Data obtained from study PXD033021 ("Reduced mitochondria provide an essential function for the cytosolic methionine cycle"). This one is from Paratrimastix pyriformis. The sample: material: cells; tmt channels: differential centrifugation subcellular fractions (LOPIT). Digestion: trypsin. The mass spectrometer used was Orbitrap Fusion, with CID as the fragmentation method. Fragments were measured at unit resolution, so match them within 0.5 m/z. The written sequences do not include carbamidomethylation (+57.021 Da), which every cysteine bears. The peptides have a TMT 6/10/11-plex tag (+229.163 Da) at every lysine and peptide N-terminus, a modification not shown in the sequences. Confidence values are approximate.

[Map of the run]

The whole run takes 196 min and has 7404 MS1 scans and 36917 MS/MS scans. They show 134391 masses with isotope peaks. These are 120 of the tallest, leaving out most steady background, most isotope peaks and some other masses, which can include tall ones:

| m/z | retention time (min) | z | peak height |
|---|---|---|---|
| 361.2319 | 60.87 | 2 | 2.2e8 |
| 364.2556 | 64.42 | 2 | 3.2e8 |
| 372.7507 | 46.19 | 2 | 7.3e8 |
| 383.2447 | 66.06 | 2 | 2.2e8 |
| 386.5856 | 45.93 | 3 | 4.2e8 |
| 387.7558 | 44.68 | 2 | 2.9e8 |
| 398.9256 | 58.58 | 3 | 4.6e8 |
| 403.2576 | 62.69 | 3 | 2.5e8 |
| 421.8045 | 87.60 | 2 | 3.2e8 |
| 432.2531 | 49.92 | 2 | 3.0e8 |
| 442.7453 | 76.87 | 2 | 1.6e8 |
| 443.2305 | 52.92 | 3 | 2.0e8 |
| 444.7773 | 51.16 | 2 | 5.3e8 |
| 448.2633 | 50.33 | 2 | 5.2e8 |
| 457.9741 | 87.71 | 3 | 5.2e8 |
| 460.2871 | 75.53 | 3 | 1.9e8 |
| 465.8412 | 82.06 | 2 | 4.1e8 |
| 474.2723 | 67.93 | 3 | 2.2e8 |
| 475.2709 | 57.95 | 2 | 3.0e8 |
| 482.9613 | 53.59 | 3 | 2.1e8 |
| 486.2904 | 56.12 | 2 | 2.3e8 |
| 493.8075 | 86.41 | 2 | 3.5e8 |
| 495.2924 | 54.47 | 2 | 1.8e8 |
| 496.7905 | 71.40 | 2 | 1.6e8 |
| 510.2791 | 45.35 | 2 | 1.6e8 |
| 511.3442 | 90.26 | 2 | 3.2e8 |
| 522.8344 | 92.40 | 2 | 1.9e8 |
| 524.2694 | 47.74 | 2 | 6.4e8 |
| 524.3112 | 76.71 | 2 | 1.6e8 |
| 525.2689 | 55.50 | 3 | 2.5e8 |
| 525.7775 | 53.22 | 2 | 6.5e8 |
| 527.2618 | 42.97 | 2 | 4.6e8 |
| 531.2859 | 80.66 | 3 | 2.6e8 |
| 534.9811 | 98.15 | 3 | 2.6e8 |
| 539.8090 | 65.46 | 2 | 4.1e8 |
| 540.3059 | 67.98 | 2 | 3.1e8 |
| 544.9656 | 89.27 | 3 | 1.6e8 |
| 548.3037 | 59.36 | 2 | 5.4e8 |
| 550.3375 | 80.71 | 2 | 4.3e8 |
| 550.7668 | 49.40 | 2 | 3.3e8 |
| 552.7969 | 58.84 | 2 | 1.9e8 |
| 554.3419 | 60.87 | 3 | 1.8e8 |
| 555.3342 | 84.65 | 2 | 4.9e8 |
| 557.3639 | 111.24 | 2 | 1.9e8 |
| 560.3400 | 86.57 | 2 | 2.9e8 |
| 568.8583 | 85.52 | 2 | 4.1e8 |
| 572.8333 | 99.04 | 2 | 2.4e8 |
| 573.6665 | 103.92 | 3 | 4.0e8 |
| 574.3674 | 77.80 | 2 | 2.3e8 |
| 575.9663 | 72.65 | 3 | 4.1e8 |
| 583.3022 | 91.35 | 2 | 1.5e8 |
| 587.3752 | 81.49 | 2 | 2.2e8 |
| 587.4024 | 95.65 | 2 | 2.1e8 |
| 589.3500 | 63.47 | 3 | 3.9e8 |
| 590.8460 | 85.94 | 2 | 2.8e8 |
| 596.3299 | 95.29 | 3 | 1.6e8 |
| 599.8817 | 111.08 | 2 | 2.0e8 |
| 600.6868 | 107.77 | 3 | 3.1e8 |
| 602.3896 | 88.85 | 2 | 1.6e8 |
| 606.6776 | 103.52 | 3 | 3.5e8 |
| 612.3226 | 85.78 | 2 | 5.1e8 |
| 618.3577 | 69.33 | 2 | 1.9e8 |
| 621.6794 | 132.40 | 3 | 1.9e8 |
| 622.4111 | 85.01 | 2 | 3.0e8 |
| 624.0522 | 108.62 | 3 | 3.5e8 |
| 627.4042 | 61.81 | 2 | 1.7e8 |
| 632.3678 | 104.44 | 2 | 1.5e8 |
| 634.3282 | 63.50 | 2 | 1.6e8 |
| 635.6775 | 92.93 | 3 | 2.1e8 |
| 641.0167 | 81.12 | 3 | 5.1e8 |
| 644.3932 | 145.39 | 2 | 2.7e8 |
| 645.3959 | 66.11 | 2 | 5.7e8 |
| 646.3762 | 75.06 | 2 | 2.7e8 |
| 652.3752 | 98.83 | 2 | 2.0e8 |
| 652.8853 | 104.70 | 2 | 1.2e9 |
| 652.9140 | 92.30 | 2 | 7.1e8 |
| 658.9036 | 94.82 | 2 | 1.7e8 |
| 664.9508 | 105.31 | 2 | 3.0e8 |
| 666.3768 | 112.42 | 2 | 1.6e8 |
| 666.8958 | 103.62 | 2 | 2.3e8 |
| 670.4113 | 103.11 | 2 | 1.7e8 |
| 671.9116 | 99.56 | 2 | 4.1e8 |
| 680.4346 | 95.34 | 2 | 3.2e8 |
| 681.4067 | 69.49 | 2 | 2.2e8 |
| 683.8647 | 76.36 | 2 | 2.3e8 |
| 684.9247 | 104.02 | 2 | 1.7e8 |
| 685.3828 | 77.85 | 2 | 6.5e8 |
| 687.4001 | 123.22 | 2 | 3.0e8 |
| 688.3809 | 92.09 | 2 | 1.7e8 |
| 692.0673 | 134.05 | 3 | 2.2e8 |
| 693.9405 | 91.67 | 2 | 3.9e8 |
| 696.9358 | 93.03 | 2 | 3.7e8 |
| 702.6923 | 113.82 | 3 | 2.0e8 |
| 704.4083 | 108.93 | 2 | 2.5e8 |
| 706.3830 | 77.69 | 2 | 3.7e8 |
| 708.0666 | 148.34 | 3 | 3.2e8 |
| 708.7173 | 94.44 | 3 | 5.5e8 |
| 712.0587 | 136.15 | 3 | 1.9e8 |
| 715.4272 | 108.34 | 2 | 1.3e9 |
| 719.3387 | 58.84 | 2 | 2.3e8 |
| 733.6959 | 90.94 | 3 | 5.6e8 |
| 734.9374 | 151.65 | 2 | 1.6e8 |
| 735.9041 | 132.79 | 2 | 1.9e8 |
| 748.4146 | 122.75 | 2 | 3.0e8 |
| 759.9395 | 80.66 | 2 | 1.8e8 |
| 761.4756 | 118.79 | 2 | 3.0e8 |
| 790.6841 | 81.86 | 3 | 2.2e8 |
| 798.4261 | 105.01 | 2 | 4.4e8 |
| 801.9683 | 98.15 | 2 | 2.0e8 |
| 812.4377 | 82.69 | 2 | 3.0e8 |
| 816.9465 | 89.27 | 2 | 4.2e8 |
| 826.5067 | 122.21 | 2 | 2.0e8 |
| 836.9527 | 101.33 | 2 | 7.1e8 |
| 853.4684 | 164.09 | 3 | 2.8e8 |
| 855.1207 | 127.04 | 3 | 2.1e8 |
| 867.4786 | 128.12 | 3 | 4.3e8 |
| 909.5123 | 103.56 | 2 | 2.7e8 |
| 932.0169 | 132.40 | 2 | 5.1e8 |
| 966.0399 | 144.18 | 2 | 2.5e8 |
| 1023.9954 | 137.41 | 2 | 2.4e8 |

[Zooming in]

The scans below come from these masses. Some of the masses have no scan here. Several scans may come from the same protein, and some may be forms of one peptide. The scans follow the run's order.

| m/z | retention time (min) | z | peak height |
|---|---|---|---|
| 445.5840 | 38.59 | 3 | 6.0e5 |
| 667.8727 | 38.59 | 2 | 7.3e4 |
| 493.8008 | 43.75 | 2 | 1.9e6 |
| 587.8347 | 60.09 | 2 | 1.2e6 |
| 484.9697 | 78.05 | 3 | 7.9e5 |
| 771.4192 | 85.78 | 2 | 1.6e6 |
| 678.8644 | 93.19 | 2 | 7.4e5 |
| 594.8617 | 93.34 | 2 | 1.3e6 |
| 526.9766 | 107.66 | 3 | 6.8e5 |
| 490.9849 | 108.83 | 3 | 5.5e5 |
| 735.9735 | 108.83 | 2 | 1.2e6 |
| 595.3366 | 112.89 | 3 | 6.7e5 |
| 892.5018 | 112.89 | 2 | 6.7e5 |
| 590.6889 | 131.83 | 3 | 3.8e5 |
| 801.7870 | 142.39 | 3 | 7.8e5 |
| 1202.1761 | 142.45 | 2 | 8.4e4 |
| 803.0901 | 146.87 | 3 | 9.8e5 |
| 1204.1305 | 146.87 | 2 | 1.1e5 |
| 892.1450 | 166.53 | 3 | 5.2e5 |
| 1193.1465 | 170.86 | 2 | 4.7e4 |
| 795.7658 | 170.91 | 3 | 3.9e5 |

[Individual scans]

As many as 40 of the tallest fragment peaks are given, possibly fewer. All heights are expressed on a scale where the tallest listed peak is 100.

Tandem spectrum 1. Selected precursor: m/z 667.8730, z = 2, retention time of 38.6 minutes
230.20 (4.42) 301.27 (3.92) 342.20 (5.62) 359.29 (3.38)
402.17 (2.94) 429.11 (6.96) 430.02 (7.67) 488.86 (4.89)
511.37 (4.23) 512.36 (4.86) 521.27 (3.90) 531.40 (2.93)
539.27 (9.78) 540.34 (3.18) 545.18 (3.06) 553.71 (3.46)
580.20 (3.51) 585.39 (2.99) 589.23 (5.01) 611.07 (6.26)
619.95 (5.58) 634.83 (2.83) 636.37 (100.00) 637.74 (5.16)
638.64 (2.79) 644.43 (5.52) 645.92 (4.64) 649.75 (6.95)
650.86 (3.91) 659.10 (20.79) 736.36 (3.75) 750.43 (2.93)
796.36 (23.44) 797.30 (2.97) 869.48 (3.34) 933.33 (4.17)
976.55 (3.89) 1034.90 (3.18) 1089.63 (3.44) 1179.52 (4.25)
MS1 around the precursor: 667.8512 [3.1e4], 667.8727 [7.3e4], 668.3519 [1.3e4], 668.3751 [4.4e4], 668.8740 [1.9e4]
Peptide: ATHPNPEIAR
Estimated confidence: 0.99
Protein: KIF-binding protein (PAPYR_6610, A0ABQ8UET0)
Identified fragments: y3 +IAR at 359.29, y5 +PE at 585.39, y7 +PN at 796.36, y8 +H at 933.33, b1 +A at 301.27, b2 +T at 402.17, b3 +H at 539.27, b4 +P at 636.37, b5 +N at 750.43, b7 +PE at 976.55, b8 +I at 1089.63, y3-NH3 at 342.20, b3-H2O at 521.27, a3 at 511.37, precursor-H2O 2+ at 659.10, b3 isotope at 540.34, y7 isotope at 797.30

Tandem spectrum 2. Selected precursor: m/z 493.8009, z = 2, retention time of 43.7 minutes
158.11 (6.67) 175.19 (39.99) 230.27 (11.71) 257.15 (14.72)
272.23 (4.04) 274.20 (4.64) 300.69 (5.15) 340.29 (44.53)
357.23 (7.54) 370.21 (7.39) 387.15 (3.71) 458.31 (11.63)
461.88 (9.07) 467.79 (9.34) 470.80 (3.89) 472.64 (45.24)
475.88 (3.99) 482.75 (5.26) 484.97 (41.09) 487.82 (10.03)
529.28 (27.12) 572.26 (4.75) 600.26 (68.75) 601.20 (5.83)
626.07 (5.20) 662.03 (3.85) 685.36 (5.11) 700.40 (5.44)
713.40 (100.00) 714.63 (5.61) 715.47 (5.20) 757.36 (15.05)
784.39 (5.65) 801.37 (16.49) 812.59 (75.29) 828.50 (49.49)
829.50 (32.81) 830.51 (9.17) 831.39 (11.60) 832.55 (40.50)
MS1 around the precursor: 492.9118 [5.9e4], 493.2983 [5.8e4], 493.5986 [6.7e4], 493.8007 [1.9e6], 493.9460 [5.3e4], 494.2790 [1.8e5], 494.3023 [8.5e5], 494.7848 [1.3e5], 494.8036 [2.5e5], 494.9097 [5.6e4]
Peptide: GGNAALVR
Estimated confidence: 0.98
Protein: Ras-related protein Rab-4B (PAPYR_10434, A0ABQ8UA74)
Identified fragments: y1 +R at 175.19, y2 +V at 274.20, y3 +L at 387.15, y7 at 700.40, b5 at 600.26, b6 +L at 713.40, b7 +V at 812.59, y1-NH3 at 158.11, y2-NH3 at 257.15, y3-NH3 at 370.21, a5 at 572.26, a6 at 685.36, a7 at 784.39, y4 or b3 at 458.31, y5 or b4 at 529.28, precursor-H2O 2+ at 484.97, b5 isotope at 601.20

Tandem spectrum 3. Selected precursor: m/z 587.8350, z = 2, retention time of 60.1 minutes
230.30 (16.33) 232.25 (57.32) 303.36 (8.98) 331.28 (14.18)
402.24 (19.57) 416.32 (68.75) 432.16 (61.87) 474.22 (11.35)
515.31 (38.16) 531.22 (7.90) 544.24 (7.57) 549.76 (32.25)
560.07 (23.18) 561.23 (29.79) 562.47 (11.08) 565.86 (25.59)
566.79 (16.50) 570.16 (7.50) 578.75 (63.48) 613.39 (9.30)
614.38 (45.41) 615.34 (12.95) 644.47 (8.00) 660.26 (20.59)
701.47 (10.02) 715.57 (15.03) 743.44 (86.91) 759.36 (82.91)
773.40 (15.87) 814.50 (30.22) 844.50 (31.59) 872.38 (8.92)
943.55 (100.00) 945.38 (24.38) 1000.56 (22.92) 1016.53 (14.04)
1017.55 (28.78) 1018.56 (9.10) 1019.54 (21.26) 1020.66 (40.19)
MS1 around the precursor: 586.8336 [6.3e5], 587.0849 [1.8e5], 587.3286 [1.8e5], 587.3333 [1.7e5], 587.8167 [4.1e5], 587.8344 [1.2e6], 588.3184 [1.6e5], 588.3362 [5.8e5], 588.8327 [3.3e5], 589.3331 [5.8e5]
Peptide: TALVEAEGR
Estimated confidence: 0.99
Protein: 3'-5' exonuclease domain-containing protein (PAPYR_2681, A0ABQ8UNW7)
Identified fragments: y2 +GR at 232.25, y4 +AE at 432.16, y5 +E at 561.23, y6 +V at 660.26, y7 +L at 773.40, y8 +A at 844.50, b1 +T at 331.28, b2 +A at 402.24, b3 +L at 515.31, b4 +V at 614.38, b5 +E at 743.44, b6 +A at 814.50, b7 +E at 943.55, b8 +G at 1000.56, y5-NH3 at 544.24, a1 at 303.36, precursor-H2O 2+ at 578.75, b4 isotope at 615.34

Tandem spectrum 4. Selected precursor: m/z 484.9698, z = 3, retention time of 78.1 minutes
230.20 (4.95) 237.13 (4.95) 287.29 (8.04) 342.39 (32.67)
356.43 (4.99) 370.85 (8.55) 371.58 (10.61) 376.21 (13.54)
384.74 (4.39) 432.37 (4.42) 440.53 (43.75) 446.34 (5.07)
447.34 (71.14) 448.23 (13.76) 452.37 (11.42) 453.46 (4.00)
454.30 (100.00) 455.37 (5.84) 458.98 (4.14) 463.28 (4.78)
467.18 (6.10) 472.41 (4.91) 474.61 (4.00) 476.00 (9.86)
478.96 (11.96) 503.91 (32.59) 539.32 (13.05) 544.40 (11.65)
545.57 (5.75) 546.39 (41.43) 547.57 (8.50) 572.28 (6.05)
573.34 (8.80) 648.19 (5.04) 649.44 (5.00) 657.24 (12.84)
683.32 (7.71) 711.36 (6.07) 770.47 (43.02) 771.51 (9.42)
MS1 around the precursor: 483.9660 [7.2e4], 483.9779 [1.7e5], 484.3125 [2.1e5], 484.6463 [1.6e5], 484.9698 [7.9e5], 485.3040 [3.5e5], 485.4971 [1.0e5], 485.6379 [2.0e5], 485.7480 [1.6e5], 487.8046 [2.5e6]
Peptide: ANELLHVAK
Estimated confidence: 0.95
Protein: KIF-binding protein (PAPYR_6610, A0ABQ8UET0)
Identified fragments: y1 +K at 376.21, y2 +A at 447.34, y3 +V at 546.39, y4 +H at 683.32, y4 2+ at 342.39, b3 +ANE at 544.40, b4 +L at 657.24, b5 +L at 770.47, b6 2+ +H at 454.30, b7 2+ +V at 503.91, b8 2+ +A at 539.32, precursor-H2O 3+ at 478.96, y2 isotope at 448.23, y3 isotope at 547.57, b5 isotope at 771.51

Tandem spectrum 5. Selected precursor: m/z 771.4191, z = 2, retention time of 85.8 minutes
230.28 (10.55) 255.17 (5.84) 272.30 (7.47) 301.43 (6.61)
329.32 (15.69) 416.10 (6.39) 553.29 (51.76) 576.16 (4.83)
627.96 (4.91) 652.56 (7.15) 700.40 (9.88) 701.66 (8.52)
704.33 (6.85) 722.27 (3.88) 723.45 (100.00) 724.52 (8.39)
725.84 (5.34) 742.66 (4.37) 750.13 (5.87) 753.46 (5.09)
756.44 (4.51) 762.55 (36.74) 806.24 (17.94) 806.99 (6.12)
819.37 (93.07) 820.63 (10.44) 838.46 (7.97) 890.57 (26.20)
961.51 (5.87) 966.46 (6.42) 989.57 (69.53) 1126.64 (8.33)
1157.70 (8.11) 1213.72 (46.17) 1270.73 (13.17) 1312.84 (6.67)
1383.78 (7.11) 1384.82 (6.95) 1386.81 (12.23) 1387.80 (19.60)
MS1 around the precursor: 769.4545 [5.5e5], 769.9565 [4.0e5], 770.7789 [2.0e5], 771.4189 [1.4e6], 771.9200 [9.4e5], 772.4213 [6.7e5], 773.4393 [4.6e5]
Peptide: VSCQDAVPALPR
Estimated confidence: 0.99
Protein: 3'-5' exonuclease domain-containing protein (PAPYR_2681, A0ABQ8UNW7)
Identified fragments: y2 +PR at 272.30, y5 +PAL at 553.29, y6 +V at 652.56, y7 +A at 723.45, y8 +D at 838.46, y9 +Q at 966.46, y10 +C at 1126.64, y11 +S at 1213.72, b1 +V at 329.32, b2 +S at 416.10, b3 +C at 576.16, b4 +Q at 704.33, b5 +D at 819.37, b6 +A at 890.57, b7 +V at 989.57, b9 +PA at 1157.70, b10 +L at 1270.73, y2-NH3 at 255.17, y8-H2O at 820.63, a1 at 301.43, a7 at 961.51, precursor-H2O 2+ at 762.55, y7 isotope at 724.52

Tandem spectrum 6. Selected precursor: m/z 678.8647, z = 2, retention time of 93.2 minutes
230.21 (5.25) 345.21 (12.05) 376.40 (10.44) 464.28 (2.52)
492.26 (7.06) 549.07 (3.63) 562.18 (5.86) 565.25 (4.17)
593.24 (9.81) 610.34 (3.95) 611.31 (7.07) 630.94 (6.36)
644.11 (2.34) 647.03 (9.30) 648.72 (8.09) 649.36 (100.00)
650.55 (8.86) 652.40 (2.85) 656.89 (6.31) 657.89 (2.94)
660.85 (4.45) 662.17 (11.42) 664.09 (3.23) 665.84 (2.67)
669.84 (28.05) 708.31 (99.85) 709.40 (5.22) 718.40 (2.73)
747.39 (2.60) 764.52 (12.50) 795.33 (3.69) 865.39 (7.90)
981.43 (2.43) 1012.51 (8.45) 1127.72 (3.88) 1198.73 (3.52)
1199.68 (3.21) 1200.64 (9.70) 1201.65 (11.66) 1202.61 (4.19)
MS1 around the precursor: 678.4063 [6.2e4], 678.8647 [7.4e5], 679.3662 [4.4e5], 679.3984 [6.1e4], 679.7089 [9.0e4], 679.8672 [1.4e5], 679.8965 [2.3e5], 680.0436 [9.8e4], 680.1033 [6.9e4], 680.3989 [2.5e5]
Peptide: no reliable match

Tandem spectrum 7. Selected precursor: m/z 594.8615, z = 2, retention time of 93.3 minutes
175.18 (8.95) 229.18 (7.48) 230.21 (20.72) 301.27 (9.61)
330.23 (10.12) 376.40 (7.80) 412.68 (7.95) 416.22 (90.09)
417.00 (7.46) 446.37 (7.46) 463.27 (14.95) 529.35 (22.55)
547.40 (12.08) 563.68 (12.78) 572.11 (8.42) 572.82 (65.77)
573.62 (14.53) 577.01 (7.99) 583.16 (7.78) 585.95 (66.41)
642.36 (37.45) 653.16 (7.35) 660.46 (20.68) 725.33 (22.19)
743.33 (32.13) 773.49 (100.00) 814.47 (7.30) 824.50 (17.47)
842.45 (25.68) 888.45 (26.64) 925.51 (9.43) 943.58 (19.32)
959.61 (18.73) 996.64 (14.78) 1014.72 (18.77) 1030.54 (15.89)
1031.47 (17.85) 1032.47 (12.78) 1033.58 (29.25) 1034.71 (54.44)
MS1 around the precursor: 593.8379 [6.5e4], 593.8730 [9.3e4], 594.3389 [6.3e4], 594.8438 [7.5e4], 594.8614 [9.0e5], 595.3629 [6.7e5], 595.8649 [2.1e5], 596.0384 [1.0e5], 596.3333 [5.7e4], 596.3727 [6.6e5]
Peptide: ADLLTVTAR
Estimated confidence: 0.99
Protein: 3'-5' exonuclease domain-containing protein (PAPYR_2681, A0ABQ8UNW7)
Identified fragments: y1 +R at 175.18, y4 +VTA at 446.37, y5 +T at 547.40, y6 +L at 660.46, y7 +L at 773.49, y8 +D at 888.45, b1 +A at 301.27, b2 +D at 416.22, b3 +L at 529.35, b4 +L at 642.36, b5 +T at 743.33, b6 +V at 842.45, b7 +T at 943.58, b8 +A at 1014.72, y2-NH3 at 229.18, y3-NH3 at 330.23, b5-H2O at 725.33, b6-H2O at 824.50, b7-H2O at 925.51, b8-H2O at 996.64, a6 at 814.47, precursor-H2O 2+ at 585.95

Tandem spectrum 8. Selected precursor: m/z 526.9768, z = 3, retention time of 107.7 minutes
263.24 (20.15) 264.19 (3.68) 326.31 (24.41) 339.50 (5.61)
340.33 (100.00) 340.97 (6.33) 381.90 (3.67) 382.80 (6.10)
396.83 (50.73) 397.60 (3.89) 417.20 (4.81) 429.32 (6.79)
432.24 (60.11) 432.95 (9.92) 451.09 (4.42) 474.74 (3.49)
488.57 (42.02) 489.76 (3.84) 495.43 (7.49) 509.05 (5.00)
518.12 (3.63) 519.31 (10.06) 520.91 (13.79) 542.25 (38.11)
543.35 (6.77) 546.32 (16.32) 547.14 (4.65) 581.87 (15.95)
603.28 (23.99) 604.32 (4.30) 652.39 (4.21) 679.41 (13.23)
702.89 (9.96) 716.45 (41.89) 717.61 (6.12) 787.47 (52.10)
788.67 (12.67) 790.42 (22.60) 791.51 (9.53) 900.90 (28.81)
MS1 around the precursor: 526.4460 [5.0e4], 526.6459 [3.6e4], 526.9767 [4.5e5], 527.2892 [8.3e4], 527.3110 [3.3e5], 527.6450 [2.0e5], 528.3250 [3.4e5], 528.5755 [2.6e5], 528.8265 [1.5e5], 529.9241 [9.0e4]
Peptide: QALHLALDALER
Estimated confidence: 0.99
Protein: KIF-binding protein (PAPYR_6610, A0ABQ8UET0)
Identified fragments: y3 +LER at 417.20, y5 +DA at 603.28, y6 +L at 716.45, y7 +A at 787.47, y8 2+ +L at 451.09, y9 2+ +H at 519.31, b2 +QA at 429.32, b3 +L at 542.25, b4 +H at 679.41, b4 2+ at 340.33, b5 2+ +L at 396.83, b6 2+ +A at 432.24, b8 2+ +LD at 546.32, b9 2+ +A at 581.87, b11 2+ +LE at 702.89, y4 or b7 2+ at 488.57, b3 isotope at 543.35, y5 isotope at 604.32, y6 isotope at 717.61, y7 isotope at 788.67

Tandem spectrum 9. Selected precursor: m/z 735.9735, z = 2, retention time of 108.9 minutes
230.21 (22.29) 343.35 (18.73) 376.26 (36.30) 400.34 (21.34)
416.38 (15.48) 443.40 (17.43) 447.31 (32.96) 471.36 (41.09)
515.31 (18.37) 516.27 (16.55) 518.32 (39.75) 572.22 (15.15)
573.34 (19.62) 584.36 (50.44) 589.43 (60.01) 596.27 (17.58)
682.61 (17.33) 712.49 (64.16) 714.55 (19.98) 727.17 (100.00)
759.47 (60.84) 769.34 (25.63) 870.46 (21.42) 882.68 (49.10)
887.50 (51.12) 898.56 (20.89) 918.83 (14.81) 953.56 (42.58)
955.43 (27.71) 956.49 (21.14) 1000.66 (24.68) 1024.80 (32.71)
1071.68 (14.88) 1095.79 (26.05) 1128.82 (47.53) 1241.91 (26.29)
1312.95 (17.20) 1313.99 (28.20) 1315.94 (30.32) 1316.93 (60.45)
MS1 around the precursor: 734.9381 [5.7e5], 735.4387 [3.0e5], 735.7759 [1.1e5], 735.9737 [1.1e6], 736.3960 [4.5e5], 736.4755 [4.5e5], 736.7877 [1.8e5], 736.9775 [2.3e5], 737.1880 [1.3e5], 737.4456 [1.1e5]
Peptide: LGAIQGLAAAK
Estimated confidence: 0.99
Protein: 3'-5' exonuclease domain-containing protein (PAPYR_2681, A0ABQ8UNW7)
Identified fragments: y1 +K at 376.26, y2 +A at 447.31, y3 +A at 518.32, y4 +A at 589.43, y6 +GL at 759.47, y7 +Q at 887.50, y8 +I at 1000.66, y9 +A at 1071.68, y10 +G at 1128.82, b1 +L at 343.35, b2 +G at 400.34, b3 +A at 471.36, b4 +I at 584.36, b5 +Q at 712.49, b6 +G at 769.34, b7 +L at 882.68, b8 +A at 953.56, b9 +A at 1024.80, b10 +A at 1095.79, y7-NH3 at 870.46, a3 at 443.40, precursor-H2O 2+ at 727.17

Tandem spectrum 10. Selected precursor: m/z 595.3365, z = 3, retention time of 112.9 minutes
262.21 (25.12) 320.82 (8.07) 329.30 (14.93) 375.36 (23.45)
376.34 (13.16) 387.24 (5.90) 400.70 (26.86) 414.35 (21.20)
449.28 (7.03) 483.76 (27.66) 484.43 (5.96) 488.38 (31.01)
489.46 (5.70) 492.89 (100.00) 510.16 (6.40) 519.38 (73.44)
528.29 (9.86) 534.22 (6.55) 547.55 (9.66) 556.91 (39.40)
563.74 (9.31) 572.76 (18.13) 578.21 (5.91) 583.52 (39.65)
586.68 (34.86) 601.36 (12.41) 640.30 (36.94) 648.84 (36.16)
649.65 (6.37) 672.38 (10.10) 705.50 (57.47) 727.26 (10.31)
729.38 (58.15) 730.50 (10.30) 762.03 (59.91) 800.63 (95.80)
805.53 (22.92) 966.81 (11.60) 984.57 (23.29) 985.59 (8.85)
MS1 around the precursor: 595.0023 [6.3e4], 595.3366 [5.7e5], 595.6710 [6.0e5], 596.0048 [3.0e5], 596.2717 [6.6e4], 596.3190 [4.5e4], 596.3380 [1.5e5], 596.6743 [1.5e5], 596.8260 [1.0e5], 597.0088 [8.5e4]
Peptide: LAPECPSAGALILSR
Estimated confidence: 0.99
Protein: 3'-5' exonuclease domain-containing protein (PAPYR_2681, A0ABQ8UNW7)
Identified fragments: y2 +SR at 262.21, y3 +L at 375.36, y4 +I at 488.38, y5 +L at 601.36, y6 +A at 672.38, y7 +G at 729.38, y8 +A at 800.63, y11 2+ +CPS at 572.76, b2 +LA at 414.35, b4 +PE at 640.30, b4 2+ at 320.82, b6 2+ +CP at 449.28, b8 2+ +SA at 528.29, b9 2+ +G at 556.91, b11 2+ +AL at 648.84, b12 2+ +I at 705.50, b13 2+ +L at 762.03, b14 2+ +S at 805.53, b8-H2O 2+ at 519.38, y8 2+ or b5 2+ at 400.70, b7-H2O 2+ or y10-H2O 2+ at 483.76, y10 2+ or b7 2+ at 492.89, b7 or y10 at 984.57, y4 isotope at 489.46, y7 isotope at 730.50

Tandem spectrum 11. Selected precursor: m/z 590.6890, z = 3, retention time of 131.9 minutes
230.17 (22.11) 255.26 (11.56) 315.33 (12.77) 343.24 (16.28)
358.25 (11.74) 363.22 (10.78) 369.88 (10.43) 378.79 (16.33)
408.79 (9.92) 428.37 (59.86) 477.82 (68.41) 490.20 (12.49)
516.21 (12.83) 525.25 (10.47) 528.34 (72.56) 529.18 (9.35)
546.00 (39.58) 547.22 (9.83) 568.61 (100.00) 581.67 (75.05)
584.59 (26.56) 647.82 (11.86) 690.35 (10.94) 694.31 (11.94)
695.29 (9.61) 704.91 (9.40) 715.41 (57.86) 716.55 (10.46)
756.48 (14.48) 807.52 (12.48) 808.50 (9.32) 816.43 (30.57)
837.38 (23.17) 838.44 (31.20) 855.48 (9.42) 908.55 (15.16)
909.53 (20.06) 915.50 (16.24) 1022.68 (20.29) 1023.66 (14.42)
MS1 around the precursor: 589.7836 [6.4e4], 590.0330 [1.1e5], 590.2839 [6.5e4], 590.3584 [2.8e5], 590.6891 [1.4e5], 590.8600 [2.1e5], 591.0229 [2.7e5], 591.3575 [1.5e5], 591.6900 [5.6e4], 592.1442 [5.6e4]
Peptide: ALGATIVVTPAALGMR
Estimated confidence: 0.90
Protein: Cysteine synthase (PAPYR_5938, A0ABQ8UGJ7)
Identified fragments: y3 +GMR at 363.22, y7 at 715.41, y7 2+ at 358.25, y8 +T at 816.43, y8 2+ at 408.79, y9 +V at 915.50, b6 at 756.48, b7 +V at 855.48, b7 2+ at 428.37, b8 2+ +V at 477.82, b9 2+ +T at 528.34, b12 2+ +PAA at 647.82, b13 2+ +L at 704.91, y7 isotope at 716.55

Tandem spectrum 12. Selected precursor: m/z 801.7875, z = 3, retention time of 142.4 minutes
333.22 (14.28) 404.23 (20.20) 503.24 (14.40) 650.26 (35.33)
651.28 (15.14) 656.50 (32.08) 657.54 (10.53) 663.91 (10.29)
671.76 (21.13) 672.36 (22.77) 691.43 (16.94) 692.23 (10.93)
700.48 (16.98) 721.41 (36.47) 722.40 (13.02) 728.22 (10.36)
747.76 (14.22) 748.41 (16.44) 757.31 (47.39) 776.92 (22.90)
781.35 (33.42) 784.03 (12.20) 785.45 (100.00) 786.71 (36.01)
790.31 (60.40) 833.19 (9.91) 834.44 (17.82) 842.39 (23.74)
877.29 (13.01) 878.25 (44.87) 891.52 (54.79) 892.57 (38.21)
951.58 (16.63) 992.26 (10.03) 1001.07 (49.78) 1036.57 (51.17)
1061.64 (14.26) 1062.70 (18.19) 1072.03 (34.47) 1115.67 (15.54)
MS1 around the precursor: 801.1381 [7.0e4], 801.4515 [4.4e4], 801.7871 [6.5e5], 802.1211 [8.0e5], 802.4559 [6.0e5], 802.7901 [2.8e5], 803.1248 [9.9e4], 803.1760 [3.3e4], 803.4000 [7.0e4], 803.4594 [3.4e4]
Peptide: TILVEPTSGNTGIGLAFVAASR
Estimated confidence: 0.90
Protein: Cysteine synthase (PAPYR_5938, A0ABQ8UGJ7)
Identified fragments: y3 +ASR at 333.22, y4 +A at 404.23, y5 +V at 503.24, y6 +F at 650.26, y7 +A at 721.41, y8 +L at 834.44, y9 +G at 891.52, y11 +GI at 1061.64, b4 at 656.50, b11 2+ at 672.36, b12 2+ +G at 700.48, b13 2+ +I at 757.31, b15 2+ +GL at 842.39, b18 2+ +AFV at 1001.07, b19 2+ +A at 1036.57, b20 2+ +A at 1072.03, b12-H2O 2+ at 691.43, b15-H2O 2+ at 833.19, b20-H2O 2+ at 1062.70, b14 2+ or b5 at 785.45, y6 isotope at 651.28, b4 isotope at 657.54, y7 isotope at 722.40, y9 isotope at 892.57

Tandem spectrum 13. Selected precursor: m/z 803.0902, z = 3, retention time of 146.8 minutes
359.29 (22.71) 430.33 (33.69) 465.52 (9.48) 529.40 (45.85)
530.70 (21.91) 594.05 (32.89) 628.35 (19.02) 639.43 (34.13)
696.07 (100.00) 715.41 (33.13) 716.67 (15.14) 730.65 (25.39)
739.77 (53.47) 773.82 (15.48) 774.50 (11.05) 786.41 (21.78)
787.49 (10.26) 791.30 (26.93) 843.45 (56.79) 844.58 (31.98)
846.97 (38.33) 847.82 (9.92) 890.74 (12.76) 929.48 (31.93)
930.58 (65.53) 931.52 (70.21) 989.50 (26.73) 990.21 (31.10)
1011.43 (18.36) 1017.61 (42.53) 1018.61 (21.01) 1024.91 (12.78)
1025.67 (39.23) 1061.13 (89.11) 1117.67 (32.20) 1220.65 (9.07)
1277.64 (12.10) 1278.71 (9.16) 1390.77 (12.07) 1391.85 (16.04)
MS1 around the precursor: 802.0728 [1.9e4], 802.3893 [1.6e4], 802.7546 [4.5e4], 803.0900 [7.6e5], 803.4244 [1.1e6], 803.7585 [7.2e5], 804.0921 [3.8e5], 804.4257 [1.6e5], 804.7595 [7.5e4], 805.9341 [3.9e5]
Peptide: LASEEGIMCGISSGASVVAALR
Estimated confidence: 0.99
Protein: Cysteine synthase (PAPYR_5938, A0ABQ8UGJ7)
Identified fragments: y3 +ALR at 359.29, y4 +A at 430.33, y5 +V at 529.40, y6 +V at 628.35, y7 +S at 715.41, y8 +A at 786.41, y9 +G at 843.45, y10 +S at 930.58, y11 +S at 1017.61, b7 at 929.48, b9 +MC at 1220.65, b10 +G at 1277.64, b11 +I at 1390.77, b11 2+ at 696.07, b15 2+ at 846.97, b16 2+ +S at 890.74, b18 2+ +VV at 989.50, b19 2+ +A at 1024.91, b13-H2O 2+ at 773.82, y15 2+ or b12 2+ at 739.77, y8 isotope at 787.49, y9 isotope at 844.58, y11 isotope at 1018.61, b10 isotope at 1278.71

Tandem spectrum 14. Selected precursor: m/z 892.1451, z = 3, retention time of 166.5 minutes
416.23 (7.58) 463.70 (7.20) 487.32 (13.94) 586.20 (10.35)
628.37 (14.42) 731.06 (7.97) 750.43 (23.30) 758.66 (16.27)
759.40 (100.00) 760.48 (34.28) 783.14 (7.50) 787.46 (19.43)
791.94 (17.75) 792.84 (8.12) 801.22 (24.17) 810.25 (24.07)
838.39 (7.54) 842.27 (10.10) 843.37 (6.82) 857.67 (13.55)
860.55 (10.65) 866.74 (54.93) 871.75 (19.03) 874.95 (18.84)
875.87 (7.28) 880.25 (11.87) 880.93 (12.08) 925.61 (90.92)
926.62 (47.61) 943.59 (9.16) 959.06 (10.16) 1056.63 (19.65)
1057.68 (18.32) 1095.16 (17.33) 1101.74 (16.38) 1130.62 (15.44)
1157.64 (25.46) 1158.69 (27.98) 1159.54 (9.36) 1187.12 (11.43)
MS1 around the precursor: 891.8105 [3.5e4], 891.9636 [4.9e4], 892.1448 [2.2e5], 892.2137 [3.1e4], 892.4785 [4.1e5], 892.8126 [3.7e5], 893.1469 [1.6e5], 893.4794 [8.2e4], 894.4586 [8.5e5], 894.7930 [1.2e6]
Peptide: LLATMPSGTGPDFTMPLEVALQR
Estimated confidence: 0.99
Protein: tRNA (guanine(26)-N(2))-dimethyltransferase (PAPYR_1774, A0ABQ8UWD1)
Identified fragments: y3 +LQR at 416.23, y4 +A at 487.32, y8 at 925.61, y9 +M at 1056.63, y10 +T at 1157.64, y14 2+ at 787.46, y16 2+ +GT at 866.74, b7 at 943.59, b9 +GT at 1101.74, b10 +G at 1158.69, b14 2+ at 810.25, b21 2+ at 1187.12, y16-H2O 2+ at 857.67, b4 or b11 2+ at 628.37, y8 isotope at 926.62, b10 isotope at 1159.54

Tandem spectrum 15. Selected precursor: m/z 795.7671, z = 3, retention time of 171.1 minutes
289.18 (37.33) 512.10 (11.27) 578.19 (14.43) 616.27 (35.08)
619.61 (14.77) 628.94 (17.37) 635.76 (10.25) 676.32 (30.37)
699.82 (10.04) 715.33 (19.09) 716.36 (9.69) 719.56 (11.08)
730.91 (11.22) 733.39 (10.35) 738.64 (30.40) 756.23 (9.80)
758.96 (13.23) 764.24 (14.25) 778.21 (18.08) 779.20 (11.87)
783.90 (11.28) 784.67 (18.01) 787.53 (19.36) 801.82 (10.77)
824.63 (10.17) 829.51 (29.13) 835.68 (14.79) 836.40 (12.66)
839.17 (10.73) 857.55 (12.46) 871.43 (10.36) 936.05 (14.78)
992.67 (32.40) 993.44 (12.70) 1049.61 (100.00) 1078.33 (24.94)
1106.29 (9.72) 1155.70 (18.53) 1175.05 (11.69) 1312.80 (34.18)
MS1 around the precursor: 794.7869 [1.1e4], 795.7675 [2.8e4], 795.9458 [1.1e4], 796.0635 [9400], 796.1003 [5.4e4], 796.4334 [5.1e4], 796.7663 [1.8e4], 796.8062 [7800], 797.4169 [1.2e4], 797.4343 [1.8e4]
Peptide: MGLQVAPVETLCAAAELLGGR
Estimated confidence: 0.90
Protein: 3'-5' exonuclease domain-containing protein (PAPYR_2681, A0ABQ8UNW7)
Identified fragments: y3 +GGR at 289.18, y7 at 715.33, y9 +AA at 857.55, y12 2+ +TLC at 616.27, b6 at 829.51, b14 2+ at 836.40, b15 2+ +A at 871.43, b16 2+ +E at 936.05, b17 2+ +L at 992.67, b20 2+ +LGG at 1106.29, b10-H2O 2+ at 619.61, b11-H2O 2+ at 676.32, y7 isotope at 716.36

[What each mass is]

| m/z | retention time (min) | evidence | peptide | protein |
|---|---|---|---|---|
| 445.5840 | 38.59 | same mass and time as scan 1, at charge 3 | ATHPNPEIAR | KIF-binding protein (A0ABQ8UET0) |
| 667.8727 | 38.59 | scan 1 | ATHPNPEIAR | KIF-binding protein (A0ABQ8UET0) |
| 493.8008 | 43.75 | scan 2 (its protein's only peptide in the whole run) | GGNAALVR | Ras-related protein Rab-4B (A0ABQ8UA74) (rests on one peptide) |
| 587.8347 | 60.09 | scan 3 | TALVEAEGR | 3'-5' exonuclease domain-containing protein (A0ABQ8UNW7) |
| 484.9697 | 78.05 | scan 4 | ANELLHVAK | KIF-binding protein (A0ABQ8UET0) |
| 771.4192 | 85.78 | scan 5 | VSCQDAVPALPR | 3'-5' exonuclease domain-containing protein (A0ABQ8UNW7) |
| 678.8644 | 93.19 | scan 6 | unknown | - |
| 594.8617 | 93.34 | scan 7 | ADLLTVTAR | 3'-5' exonuclease domain-containing protein (A0ABQ8UNW7) |
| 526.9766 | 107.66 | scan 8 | QALHLALDALER | KIF-binding protein (A0ABQ8UET0) |
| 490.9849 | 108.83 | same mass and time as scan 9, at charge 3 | LGAIQGLAAAK | 3'-5' exonuclease domain-containing protein (A0ABQ8UNW7) |
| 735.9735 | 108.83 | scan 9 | LGAIQGLAAAK | 3'-5' exonuclease domain-containing protein (A0ABQ8UNW7) |
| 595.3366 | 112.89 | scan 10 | LAPECPSAGALILSR | 3'-5' exonuclease domain-containing protein (A0ABQ8UNW7) |
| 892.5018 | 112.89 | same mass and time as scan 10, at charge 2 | LAPECPSAGALILSR | 3'-5' exonuclease domain-containing protein (A0ABQ8UNW7) |
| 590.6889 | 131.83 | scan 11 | ALGATIVVTPAALGMR | Cysteine synthase (A0ABQ8UGJ7) |
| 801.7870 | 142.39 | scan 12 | TILVEPTSGNTGIGLAFVAASR | Cysteine synthase (A0ABQ8UGJ7) |
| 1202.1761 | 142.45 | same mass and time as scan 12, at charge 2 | TILVEPTSGNTGIGLAFVAASR | Cysteine synthase (A0ABQ8UGJ7) |
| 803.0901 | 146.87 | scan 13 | LASEEGIMCGISSGASVVAALR | Cysteine synthase (A0ABQ8UGJ7) |
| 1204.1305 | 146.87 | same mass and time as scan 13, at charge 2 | LASEEGIMCGISSGASVVAALR | Cysteine synthase (A0ABQ8UGJ7) |
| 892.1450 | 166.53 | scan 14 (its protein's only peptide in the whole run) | LLATMPSGTGPDFTMPLEVALQR | tRNA (guanine(26)-N(2))-dimethyltransferase (A0ABQ8UWD1) (rests on one peptide) |
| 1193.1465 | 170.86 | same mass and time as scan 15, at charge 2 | MGLQVAPVETLCAAAELLGGR | 3'-5' exonuclease domain-containing protein (A0ABQ8UNW7) |
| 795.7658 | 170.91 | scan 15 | MGLQVAPVETLCAAAELLGGR | 3'-5' exonuclease domain-containing protein (A0ABQ8UNW7) |

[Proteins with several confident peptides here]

- Scans 1, 4 and 8: 3 peptides of KIF-binding protein (PAPYR_6610, A0ABQ8UET0). These scans cover residues 81-90, 120-128 and 153-164 of its 198 residues.
- Scans 3, 5, 7, 9, 10 and 15: 6 peptides of 3'-5' exonuclease domain-containing protein (PAPYR_2681, A0ABQ8UNW7). These scans cover residues 20-30, 337-348, 1742-1756, 1805-1825, 2144-2152 and 2482-2490 of its 2541 residues.
- Scans 11, 12 and 13: 3 peptides of Cysteine synthase (PAPYR_5938, A0ABQ8UGJ7). These scans cover residues 154-175, 197-212 and 346-367 of its 444 residues.